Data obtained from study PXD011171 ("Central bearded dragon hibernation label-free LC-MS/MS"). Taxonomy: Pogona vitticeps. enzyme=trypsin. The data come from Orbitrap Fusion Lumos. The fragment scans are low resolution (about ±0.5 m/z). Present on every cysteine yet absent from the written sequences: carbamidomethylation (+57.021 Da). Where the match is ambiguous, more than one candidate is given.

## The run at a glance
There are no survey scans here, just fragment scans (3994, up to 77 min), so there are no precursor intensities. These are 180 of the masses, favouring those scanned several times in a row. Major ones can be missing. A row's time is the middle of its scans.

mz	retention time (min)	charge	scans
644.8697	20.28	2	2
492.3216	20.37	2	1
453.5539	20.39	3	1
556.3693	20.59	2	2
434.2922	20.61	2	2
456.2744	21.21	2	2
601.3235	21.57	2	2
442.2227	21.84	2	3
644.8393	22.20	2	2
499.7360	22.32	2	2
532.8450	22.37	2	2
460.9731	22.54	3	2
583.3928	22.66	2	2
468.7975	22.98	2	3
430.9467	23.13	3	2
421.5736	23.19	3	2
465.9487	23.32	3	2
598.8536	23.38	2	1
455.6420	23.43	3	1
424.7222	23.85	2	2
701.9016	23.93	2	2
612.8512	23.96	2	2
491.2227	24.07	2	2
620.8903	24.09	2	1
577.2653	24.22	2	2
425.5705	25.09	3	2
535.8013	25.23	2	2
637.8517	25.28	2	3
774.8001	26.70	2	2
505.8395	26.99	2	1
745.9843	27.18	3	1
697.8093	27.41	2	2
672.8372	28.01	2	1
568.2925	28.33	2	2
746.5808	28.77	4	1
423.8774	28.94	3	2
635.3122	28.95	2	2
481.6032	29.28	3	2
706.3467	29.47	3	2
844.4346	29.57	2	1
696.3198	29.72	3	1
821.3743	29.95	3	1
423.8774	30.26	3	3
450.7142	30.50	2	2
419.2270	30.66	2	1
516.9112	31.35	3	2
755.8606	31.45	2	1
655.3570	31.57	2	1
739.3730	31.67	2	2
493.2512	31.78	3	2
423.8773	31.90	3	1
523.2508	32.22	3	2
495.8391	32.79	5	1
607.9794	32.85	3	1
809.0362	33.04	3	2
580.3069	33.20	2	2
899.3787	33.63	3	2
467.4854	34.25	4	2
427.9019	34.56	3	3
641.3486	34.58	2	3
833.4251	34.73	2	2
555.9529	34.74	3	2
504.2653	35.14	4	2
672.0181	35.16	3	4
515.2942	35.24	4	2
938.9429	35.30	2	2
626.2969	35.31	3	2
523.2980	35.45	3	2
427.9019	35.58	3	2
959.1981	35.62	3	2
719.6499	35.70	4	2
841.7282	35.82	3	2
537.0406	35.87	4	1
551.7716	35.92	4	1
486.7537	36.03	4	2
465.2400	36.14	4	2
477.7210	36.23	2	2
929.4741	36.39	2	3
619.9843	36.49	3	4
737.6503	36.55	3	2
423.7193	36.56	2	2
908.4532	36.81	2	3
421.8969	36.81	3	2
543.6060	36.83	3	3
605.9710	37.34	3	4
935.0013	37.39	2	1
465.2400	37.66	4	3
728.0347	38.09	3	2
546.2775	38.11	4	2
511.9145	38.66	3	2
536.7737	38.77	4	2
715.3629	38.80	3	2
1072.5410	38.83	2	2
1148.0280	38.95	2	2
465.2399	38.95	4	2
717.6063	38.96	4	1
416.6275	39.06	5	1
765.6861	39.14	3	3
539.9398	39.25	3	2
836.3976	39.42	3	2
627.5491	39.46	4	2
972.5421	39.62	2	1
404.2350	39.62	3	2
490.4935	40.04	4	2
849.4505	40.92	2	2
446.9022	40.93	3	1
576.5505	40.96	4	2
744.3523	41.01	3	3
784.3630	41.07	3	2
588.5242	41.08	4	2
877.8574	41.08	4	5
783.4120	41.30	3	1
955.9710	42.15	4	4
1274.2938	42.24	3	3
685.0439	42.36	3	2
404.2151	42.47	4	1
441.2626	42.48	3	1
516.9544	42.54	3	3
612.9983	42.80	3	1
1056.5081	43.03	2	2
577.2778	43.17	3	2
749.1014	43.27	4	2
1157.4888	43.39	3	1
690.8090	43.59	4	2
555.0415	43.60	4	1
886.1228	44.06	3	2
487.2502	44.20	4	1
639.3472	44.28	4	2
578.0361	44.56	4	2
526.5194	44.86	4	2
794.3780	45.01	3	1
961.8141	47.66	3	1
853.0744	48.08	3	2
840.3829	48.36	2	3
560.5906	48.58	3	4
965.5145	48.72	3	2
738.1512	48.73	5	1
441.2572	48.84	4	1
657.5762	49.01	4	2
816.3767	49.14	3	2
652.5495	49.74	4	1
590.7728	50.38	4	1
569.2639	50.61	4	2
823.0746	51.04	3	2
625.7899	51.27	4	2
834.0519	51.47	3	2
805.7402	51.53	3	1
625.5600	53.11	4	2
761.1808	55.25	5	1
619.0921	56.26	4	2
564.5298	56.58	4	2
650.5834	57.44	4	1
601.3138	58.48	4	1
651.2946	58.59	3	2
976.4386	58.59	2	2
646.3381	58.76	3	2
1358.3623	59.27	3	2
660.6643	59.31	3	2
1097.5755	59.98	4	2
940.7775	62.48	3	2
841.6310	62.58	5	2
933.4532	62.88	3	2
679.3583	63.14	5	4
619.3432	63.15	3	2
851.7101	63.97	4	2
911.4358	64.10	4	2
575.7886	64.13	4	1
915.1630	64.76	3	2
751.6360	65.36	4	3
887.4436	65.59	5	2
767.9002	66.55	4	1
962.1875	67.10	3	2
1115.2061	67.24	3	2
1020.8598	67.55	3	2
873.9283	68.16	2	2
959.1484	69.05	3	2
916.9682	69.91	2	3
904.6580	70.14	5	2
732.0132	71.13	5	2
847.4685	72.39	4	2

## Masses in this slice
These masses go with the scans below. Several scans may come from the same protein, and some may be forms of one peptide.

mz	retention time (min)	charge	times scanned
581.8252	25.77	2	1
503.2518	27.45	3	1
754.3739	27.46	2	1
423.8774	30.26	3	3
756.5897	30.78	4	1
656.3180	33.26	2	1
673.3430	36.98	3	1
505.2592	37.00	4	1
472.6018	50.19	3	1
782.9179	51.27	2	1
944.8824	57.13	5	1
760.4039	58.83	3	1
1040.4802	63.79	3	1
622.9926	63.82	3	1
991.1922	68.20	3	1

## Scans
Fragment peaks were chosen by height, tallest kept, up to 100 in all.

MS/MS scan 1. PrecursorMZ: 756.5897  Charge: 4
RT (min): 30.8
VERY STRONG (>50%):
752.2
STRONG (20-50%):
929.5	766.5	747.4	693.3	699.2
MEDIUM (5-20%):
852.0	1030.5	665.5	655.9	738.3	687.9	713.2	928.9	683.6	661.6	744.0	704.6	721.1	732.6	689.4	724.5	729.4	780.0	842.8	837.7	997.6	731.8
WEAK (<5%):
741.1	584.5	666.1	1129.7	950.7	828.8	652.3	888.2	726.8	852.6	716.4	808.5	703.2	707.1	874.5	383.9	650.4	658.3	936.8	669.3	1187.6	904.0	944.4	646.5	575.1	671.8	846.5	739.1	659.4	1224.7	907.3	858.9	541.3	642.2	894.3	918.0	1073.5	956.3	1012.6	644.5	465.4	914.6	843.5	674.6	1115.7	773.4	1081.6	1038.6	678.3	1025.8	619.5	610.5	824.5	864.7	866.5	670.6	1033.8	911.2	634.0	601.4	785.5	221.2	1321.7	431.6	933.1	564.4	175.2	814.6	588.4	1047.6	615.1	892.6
Marked peaks: y4+ 541.3; y5+ 669.3; y6+ 766.5; y6++ 383.9; y7+ 929.5; y8+ 1030.5; y9++ 584.5; y10+ 1224.7; y11++ 661.6; y15++ 846.5; b15++ 808.5; b16++ 852.0; b18++ 928.9; b19++ 997.6; b19+++ 665.5; b20+++ 699.2; b21++ 1129.7; prec-H2O++++ 752.2
Possible sequences:
* CDNCRRPGAASSPEGSPGHTYPQHTQR | 99%
Protein: Fibronectin (FN1, A0ABM5EKS6)

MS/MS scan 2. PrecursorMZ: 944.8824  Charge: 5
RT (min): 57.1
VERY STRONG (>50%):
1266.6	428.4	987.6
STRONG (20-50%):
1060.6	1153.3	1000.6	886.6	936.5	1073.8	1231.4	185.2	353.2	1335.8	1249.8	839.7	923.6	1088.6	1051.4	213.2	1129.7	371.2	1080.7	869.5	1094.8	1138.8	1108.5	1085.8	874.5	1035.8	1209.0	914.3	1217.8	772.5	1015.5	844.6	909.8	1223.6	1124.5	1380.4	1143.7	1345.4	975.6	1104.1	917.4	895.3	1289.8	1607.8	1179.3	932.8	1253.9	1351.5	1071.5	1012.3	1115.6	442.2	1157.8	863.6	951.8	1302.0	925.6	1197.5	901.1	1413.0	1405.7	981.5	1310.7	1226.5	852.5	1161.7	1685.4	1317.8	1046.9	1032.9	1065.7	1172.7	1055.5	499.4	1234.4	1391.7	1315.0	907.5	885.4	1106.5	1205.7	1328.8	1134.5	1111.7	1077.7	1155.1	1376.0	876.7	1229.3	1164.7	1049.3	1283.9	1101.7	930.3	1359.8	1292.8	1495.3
Marked peaks: no assignments
Possible sequences: no reliable match

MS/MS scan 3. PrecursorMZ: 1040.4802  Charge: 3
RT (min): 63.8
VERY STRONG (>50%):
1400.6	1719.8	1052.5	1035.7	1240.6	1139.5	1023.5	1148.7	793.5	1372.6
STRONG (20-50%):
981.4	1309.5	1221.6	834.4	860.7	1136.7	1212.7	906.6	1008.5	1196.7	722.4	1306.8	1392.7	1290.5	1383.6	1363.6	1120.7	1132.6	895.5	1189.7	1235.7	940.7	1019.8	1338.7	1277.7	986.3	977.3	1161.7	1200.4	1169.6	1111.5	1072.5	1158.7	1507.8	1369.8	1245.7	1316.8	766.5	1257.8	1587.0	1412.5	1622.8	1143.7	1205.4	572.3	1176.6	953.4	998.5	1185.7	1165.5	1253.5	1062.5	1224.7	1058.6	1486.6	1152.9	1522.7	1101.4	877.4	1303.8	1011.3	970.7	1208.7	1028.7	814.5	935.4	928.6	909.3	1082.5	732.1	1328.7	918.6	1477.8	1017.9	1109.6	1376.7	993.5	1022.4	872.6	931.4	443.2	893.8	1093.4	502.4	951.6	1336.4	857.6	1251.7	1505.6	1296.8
Marked peaks: y6+ 722.4; y7+ 793.5; y8+ 906.6; y9+ 1035.7; y10+ 1148.7; y11+ 1277.7; y12+ 1392.7; y13+ 1507.8; y14+ 1622.8; y15+ 1719.8; y15++ 860.7; y16++ 940.7; y20++ 1143.7; b7+ 834.4; b8+ 981.4; b9+ 1052.5; b10+ 1139.5; b11+ 1240.6; b12+ 1400.6; b17++ 986.3; b12-NH3+ 1383.6; a8+ 953.4; a10+ 1111.5
Possible sequences:
* NAYAREEFASTCPDDDEIELAYELVAK | 99%
Protein: Chloride intracellular channel protein (CLIC1, A0A6J0VCH2)

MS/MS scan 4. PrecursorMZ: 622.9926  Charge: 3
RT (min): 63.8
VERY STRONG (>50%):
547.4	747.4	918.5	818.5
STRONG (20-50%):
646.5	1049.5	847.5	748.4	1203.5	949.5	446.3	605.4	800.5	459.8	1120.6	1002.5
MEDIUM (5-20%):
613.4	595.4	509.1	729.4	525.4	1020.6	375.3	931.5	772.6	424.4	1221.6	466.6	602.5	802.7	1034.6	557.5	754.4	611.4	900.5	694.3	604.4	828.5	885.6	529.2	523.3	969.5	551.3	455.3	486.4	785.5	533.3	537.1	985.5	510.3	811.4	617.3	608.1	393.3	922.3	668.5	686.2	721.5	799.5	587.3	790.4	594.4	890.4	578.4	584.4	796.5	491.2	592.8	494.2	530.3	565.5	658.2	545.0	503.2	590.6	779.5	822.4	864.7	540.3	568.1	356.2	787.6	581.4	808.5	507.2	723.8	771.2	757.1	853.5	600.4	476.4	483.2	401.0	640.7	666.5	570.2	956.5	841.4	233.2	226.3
Marked peaks: y3+ 375.3; y4+ 446.3; y5+ 547.4; y6+ 646.5; y7+ 747.4; y8+ 818.5; y9+ 949.5; y10+ 1020.6; b3+ 393.3; b7+ 847.5; b7++ 424.4; b8+ 918.5; b8++ 459.8; b9+ 1049.5; b9++ 525.4; b10+ 1120.6; b11+ 1221.6; b11++ 611.4; b8-H2O+ 900.5; prec-H2O+++ 617.3
Possible sequences:
* KYTPEEVAMATVTALSR | 99%
Protein: Fructose-bisphosphate aldolase (ALDOB, A0ABM5FRT4)

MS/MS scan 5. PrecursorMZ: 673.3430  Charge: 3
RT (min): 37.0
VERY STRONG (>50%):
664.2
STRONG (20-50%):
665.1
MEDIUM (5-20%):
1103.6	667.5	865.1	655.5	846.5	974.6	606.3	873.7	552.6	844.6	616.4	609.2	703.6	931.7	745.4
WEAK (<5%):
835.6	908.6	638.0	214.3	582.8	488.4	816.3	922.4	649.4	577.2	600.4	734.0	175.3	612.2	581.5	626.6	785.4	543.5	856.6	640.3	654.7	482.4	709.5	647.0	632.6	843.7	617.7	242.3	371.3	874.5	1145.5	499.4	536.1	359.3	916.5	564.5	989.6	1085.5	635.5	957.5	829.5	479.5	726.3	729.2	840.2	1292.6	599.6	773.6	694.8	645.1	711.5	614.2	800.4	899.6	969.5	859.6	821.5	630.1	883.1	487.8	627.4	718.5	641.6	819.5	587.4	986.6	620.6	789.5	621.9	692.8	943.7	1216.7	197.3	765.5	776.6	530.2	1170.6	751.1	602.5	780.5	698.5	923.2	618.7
Marked peaks: y1+ 175.3; y4+ 499.4; y13++ 703.6; b13+ 1145.5; b14++ 647.0; b19++ 922.4; y6-NH3+ 709.5; b18-H2O++ or y16-NH3++ 865.1; prec-H2O+++ 667.5
Possible sequences:
* GGASPSRPSSSSSFQVARPR | 90%
Protein: Synaptopodin 2-like protein (SYNPO2L, A0A6J0TH30)

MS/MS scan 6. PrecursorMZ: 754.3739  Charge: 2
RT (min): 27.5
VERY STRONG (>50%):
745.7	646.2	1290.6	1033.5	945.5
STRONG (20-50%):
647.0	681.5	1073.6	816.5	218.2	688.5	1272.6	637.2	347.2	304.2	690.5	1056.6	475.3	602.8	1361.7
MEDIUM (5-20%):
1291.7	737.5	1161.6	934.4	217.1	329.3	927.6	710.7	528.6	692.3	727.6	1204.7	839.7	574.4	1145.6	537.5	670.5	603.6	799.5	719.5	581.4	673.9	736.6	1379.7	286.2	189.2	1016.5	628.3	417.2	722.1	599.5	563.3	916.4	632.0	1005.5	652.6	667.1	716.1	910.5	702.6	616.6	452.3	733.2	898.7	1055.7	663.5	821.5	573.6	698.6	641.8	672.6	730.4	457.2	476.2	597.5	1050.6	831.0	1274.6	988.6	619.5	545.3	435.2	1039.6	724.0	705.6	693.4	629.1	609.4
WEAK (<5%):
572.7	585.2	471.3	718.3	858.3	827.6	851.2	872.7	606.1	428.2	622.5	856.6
Marked peaks: y2+ 218.2; y3+ 347.2; y4+ 475.3; y5+ 574.4; y6+ 688.5; y7+ 816.5; y8+ 945.5; y9+ 1073.6; y9++ 537.5; y10+ 1204.7; y10++ 602.8; y11+ 1291.7; b2+ 217.1; b3+ 304.2; b4+ 435.2; b5+ 563.3; b6+ 692.3; b8+ 934.4; b9+ 1033.5; b10+ 1161.6; b10++ 581.4; b11+ 1290.6; b12+ 1361.7; b12++ 681.5; y3-H2O+ 329.3; y4-H2O+ 457.2; y6-H2O+ 670.5; y7-NH3+ 799.5; y8-H2O+ 927.6; y9-H2O+ 1055.7; y9-NH3+ 1056.6; y11-NH3+ 1274.6; b3-H2O+ 286.2; b4-H2O+ 417.2; b5-H2O+ 545.3; b8-H2O+ 916.4; b9-NH3+ 1016.5; b11-H2O+ 1272.6; a2+ 189.2; a9+ 1005.5; y11++ or b11++ 646.2; prec-H2O++ 745.7; y4+ 13C 476.2; b6+ 13C 693.4
Possible sequences:
* SESMQEKNVKEAK | 99%
Protein: Synaptopodin 2-like protein (SYNPO2L, A0A6J0TH30)

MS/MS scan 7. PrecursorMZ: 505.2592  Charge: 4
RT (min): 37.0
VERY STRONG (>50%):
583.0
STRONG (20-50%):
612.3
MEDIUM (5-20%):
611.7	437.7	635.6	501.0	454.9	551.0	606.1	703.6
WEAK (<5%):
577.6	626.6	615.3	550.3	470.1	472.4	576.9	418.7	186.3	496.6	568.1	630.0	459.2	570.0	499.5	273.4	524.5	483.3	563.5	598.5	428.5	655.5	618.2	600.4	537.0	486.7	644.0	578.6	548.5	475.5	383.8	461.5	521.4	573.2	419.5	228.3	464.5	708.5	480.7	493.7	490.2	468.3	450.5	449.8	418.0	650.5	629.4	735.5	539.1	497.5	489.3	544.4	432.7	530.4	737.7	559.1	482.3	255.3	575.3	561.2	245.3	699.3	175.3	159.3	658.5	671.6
Marked peaks: y4+ 499.5; y5+ 598.5; y7++ 437.7; y13++ 703.6; y18+++ 635.6; b18+++ or y16+++ 583.0; y11++ or y17+++ 611.7
Possible sequences:
* GGASPSRPSSSSSFQVARPR | 99%
Protein: Synaptopodin 2-like protein (SYNPO2L, A0A6J0TH30)

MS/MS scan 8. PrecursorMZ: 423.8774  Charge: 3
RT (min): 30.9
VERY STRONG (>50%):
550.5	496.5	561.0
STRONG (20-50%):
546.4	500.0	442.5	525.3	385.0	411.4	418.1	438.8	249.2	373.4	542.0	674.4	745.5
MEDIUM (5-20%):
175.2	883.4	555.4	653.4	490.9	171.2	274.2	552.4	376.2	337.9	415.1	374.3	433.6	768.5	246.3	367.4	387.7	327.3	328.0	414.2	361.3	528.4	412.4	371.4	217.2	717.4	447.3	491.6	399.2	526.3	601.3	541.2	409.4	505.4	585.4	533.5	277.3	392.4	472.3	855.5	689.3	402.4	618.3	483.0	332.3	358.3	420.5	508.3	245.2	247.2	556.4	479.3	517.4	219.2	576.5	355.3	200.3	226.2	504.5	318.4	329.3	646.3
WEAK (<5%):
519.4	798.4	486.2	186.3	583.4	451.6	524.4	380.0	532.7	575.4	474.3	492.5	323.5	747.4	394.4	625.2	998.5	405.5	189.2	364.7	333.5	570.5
Marked peaks: y1+ 175.2; y2+ 274.2; y3+ 411.4; y4+ 525.3; y5+ 653.4; y5++ 327.3; y6+ 768.5; y6++ 385.0; y7+ 883.4; y7++ 442.5; y8+ 998.5; y8++ 500.0; y9++ 550.5; y9+++ 367.4; b2+ 171.2; b7+ 745.5; b7++ 373.4; prec-H2O+++ 418.1; y3+ 13C 412.4; y4+ 13C 526.3
Possible sequences:
* GLTDDDKNHVR | 99%
Protein: Hemoglobin subunit alpha-1-like (LOC110089136, A0ABM5F137) (or a close relative)

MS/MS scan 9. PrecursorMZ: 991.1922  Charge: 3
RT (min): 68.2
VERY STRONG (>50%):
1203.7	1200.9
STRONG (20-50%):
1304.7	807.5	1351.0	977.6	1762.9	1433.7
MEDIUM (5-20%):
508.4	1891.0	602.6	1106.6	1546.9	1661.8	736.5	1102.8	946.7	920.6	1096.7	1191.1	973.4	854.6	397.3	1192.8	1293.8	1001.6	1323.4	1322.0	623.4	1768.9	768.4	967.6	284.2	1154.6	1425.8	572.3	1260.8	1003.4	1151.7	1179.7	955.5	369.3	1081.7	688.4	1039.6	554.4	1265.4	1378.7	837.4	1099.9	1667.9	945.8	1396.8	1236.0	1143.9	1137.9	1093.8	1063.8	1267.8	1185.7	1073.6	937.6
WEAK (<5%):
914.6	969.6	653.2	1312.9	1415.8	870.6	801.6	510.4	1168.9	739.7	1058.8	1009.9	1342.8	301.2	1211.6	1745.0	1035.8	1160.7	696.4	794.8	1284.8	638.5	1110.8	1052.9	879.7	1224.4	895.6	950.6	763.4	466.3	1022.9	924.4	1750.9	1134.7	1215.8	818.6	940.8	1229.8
Marked peaks: y4+ 508.4; y5+ 623.4; y6+ 736.5; y7+ 807.5; y8+ 920.6; y9+ 977.6; y10+ 1106.6; y11+ 1203.7; y11++ 602.6; y12+ 1304.7; y13+ 1433.7; y14+ 1546.9; y15+ 1661.8; y16+ 1762.9; y17+ 1891.0; y20++ 1102.8; y22++ 1200.9; y23++ 1265.4; y24++ 1293.8; y26++ 1351.0; b7+ 572.3; b9+ 768.4; b12+ 1081.7; b15+ 1425.8; b17+ 1667.9; b18+ 1768.9; y11-H2O+ 1185.7; y13-H2O+ 1415.8; y16-H2O+ 1745.0; b10-H2O+ 837.4; b11-H2O+ 950.6; a4+ 301.2
Possible sequences:
* ASLGGGEPVSIIKTDLETPEGIALDYLGR | 99%
Protein: Nidogen-1 (NID1, A0A6J0T6Z0)

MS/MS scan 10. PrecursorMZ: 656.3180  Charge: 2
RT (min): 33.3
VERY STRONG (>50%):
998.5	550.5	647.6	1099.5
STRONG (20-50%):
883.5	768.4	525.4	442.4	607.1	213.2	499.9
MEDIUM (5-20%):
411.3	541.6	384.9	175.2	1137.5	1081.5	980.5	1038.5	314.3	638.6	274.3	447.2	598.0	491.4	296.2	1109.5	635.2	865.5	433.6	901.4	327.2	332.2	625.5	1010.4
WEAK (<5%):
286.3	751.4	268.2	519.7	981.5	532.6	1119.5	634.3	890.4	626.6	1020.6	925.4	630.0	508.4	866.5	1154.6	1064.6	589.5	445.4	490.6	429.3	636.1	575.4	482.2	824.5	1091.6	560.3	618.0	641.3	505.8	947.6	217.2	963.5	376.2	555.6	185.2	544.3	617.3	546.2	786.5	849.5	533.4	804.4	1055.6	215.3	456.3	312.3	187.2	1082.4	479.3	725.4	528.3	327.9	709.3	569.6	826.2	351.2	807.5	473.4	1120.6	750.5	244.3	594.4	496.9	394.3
Compared with scan 8, the neutral mass is about 42.01 Da heavier. The peaks in common include scan 8's y5++, y6+, y6++, y7+, y7++, y8+, y8++ and y9++. Moved by the same mass: scan 8's b2+ to 213.2.
Marked peaks: y1+ 175.2; y2+ 274.3; y3+ 411.3; y4+ 525.4; y5++ 327.2; y6+ 768.4; y6++ 384.9; y7+ 883.5; y7++ 442.4; y8+ 998.5; y8++ 499.9; y9+ 1099.5; y9++ 550.5; y10++ 607.1; b2+ 213.2; b3+ 314.3; b4+ 429.3; b8+ 901.4; b9+ 1038.5; b10+ 1137.5; y4-NH3+ 508.4; y6-NH3+ 751.4; y7-H2O+ 865.5; y8-H2O+ 980.5; y9-H2O+ 1081.5; b3-H2O+ 296.2; b6-H2O+ 641.3; b10-H2O+ 1119.5; a3+ 286.3; a10+ 1109.5; prec-H2O++ 647.6; y9-H2O+ 13C 1082.4
Possible sequences:
* [Acetyl]-GLTDDDKNHVR | 99%
Protein: Hemoglobin subunit alpha-1-like (LOC110089136, A0ABM5F137) (or a close relative)

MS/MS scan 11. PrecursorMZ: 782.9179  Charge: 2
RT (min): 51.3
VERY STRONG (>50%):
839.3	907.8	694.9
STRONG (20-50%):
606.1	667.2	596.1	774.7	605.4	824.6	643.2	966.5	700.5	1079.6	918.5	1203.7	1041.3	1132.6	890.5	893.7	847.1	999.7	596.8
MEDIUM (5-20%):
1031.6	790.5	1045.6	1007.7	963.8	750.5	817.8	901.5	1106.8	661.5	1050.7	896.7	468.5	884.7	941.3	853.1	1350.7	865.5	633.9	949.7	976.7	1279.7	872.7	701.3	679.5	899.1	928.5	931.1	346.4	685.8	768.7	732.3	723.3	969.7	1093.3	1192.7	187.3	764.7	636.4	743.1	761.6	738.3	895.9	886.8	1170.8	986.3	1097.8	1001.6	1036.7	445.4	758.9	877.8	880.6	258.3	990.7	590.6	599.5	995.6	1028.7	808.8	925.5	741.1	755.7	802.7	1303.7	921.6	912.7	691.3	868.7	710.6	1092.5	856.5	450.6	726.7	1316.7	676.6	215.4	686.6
Marked peaks: y6+ 679.5; y7+ 750.5; y8+ 865.5; y9+ 966.5; y10+ 1079.6; y11+ 1192.7; y12+ 1279.7; y13+ 1350.7; b2+ 215.4; b6+ 599.5; b7+ 700.5; b11+ 1097.8; y6-H2O+ 661.5; b9-H2O+ 868.7; a2+ 187.3; a3+ 258.3; a13+ 1303.7; y4+ or b5-H2O+ 468.5; b7+ 13C 701.3
Possible sequences:
* TIASLLTDAPNPHSK | 99%
Protein: Synaptopodin 2-like protein (SYNPO2L, A0A6J0TH30)

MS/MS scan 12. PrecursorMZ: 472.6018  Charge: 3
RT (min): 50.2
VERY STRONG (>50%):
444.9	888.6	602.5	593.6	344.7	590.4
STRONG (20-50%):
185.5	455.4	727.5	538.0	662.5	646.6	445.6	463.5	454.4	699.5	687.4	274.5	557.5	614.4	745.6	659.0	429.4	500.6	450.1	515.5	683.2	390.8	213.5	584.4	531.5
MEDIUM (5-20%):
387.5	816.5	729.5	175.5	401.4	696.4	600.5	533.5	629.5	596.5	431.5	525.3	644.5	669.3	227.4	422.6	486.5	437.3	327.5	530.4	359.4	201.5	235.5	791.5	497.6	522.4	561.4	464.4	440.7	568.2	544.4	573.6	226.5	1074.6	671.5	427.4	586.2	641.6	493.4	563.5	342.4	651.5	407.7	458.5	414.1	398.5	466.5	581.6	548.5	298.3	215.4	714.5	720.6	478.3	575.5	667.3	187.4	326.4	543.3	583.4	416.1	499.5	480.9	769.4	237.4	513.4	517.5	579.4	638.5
Marked peaks: y5+ 662.5; y6+ 791.5; y7+ 888.6; y7++ 444.9; y9+ 1074.6; y9++ 538.0; y10++ 602.5; y11++ 659.0; b3+ 342.4; y3+ or y6-H2O++ 387.5; y4+ or b9++ 515.5
Possible sequences:
* VIEGEPEFKLVR | 99%
Protein: Periostin isoform X1 (POSTN, A0A6J0V8B5)

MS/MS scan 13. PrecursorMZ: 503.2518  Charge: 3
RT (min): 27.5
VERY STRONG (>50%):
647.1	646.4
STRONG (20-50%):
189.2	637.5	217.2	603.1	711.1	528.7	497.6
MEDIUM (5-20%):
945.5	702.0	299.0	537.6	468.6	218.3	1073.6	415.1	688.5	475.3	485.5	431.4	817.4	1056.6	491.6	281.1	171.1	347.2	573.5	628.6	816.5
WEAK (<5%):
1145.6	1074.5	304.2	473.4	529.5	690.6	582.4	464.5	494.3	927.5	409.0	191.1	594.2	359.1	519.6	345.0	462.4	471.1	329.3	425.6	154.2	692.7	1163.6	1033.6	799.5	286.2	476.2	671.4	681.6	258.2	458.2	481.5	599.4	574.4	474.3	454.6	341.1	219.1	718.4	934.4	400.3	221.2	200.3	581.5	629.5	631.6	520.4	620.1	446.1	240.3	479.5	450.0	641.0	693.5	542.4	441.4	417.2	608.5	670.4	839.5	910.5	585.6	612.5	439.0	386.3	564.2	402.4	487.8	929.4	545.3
Same neutral mass as scan 6, at another charge and at about the same time. Recurring here: that scan's y3+, y4+, y6+, y7+, y8+, y9+, y9++ and y10++.
Marked peaks: y3+ 347.2; y4+ 475.3; y6+ 688.5; y6++ 345.0; y7+ 816.5; y7++ 409.0; y8+ 945.5; y8++ 473.4; y9+ 1073.6; y9++ 537.6; y10++ 603.1; y11+++ 431.4; y12++ 711.1; b2+ 217.2; b3+ 304.2; b8+ 934.4; b9+ 1033.6; b12++ 681.6; y3-H2O+ 329.3; y6-NH3+ 671.4; y7-NH3+ 799.5; y12-H2O++ 702.0; b3-H2O+ 286.2; a2+ 189.2; y12-H2O+++ or y12-NH3+++ 468.6; y11-H2O++ or b11-NH3++ 637.5; prec-H2O+++ 497.6; y4+ 13C 476.2; y9+ 13C 1074.5
Possible sequences:
* SESMQEKNVKEAK | 99%
Protein: Synaptopodin 2-like protein (SYNPO2L, A0A6J0TH30)

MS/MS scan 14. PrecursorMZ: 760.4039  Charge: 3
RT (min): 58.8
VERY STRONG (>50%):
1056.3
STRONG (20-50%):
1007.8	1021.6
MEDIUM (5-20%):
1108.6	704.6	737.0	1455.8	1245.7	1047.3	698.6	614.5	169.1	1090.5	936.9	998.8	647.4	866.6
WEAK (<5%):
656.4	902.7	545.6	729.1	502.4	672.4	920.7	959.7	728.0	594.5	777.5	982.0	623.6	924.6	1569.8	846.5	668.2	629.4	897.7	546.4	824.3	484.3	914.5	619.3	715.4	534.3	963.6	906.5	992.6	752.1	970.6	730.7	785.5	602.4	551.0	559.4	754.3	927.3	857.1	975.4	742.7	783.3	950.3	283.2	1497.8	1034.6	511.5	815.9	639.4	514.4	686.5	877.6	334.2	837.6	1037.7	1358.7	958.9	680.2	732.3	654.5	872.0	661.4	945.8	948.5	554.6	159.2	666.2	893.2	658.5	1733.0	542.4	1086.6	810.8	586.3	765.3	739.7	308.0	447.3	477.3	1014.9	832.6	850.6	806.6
Marked peaks: y7+ 777.5; y8+ 924.6; y9+ 1021.6; y10+ 1108.6; y11+ 1245.7; y11++ 623.6; y12+ 1358.7; y13+ 1455.8; y14+ 1569.8; y14++ 785.5; y16++ 902.7; y18++ 1007.8; y19++ 1056.3; y19+++ 704.6; y20+++ 737.0; b2+ 169.1; b10+ 1034.6; b14++ 752.1; y8-H2O+ 906.5; y19-H2O++ 1047.3
Possible sequences:
* APPPIAYNPLHSPFYPLAASR | 99%
Protein: Synaptopodin 2-like protein (SYNPO2L, A0A6J0TH30)

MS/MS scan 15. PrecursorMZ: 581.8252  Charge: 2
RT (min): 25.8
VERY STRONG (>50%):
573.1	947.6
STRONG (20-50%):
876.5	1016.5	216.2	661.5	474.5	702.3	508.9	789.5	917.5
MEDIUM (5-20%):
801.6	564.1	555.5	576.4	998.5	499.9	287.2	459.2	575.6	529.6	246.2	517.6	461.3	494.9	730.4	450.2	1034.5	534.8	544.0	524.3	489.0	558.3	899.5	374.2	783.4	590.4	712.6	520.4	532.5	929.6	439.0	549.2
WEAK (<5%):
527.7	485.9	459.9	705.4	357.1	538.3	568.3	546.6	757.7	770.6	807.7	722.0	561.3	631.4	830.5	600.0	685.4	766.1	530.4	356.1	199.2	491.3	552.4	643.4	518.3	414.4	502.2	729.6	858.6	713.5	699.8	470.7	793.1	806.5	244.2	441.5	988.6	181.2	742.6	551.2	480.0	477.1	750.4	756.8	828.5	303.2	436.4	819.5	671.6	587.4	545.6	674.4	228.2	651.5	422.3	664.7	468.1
Marked peaks: y2+ 246.2; y4+ 461.3; y5+ 590.4; y6+ 661.5; y7+ 789.5; y8+ 876.5; y9+ 947.6; y9++ 474.5; b2+ 216.2; b3+ 287.2; b7+ 702.3; b9+ 917.5; b10+ 1016.5; b10++ 508.9; y2-H2O+ 228.2; y6-H2O+ 643.4; y8-H2O+ 858.6; y9-H2O+ 929.6; b4-H2O+ 356.1; b4-NH3+ 357.1; b7-NH3+ 685.4; b9-H2O+ 899.5; b10-H2O+ 998.5; prec-H2O++ 573.1
Possible sequences:
* SQASKAESKVK | 99%
Protein: Synaptopodin 2-like protein (SYNPO2L, A0A6J0TH30)

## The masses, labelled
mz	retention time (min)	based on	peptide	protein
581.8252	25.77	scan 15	SQASKAESKVK	SYNPO2L
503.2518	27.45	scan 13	SESMQEKNVKEAK	SYNPO2L
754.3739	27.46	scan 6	SESMQEKNVKEAK	SYNPO2L
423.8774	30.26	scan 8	GLTDDDKNHVR	Hemoglobin subunit alpha-1-like (A0ABM5F137) (or a close relative)
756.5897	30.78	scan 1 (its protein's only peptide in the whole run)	CDNCRRPGAASSPEGSPGHTYPQHTQR	FN1 (rests on one peptide)
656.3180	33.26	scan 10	[Acetyl]-GLTDDDKNHVR	Hemoglobin subunit alpha-1-like (A0ABM5F137) (or a close relative)
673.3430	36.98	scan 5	GGASPSRPSSSSSFQVARPR	SYNPO2L
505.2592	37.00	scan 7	GGASPSRPSSSSSFQVARPR	SYNPO2L
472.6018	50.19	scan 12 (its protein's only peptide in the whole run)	VIEGEPEFKLVR	POSTN (rests on one peptide)
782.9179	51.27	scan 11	TIASLLTDAPNPHSK	SYNPO2L
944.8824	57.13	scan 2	unlabelled	-
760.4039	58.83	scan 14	APPPIAYNPLHSPFYPLAASR	SYNPO2L
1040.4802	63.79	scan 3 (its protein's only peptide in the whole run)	NAYAREEFASTCPDDDEIELAYELVAK	CLIC1 (rests on one peptide)
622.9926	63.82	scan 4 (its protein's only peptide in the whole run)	KYTPEEVAMATVTALSR	ALDOB (rests on one peptide)
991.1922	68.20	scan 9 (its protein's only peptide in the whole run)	ASLGGGEPVSIIKTDLETPEGIALDYLGR	NID1 (rests on one peptide)

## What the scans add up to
- Scans 5, 6, 7, 11, 13, 14 and 15: 5 peptides of Synaptopodin 2-like protein (SYNPO2L, A0A6J0TH30). These scans cover residues 311-323, 328-342, 867-898 and 1034-1053 of its 1073 residues.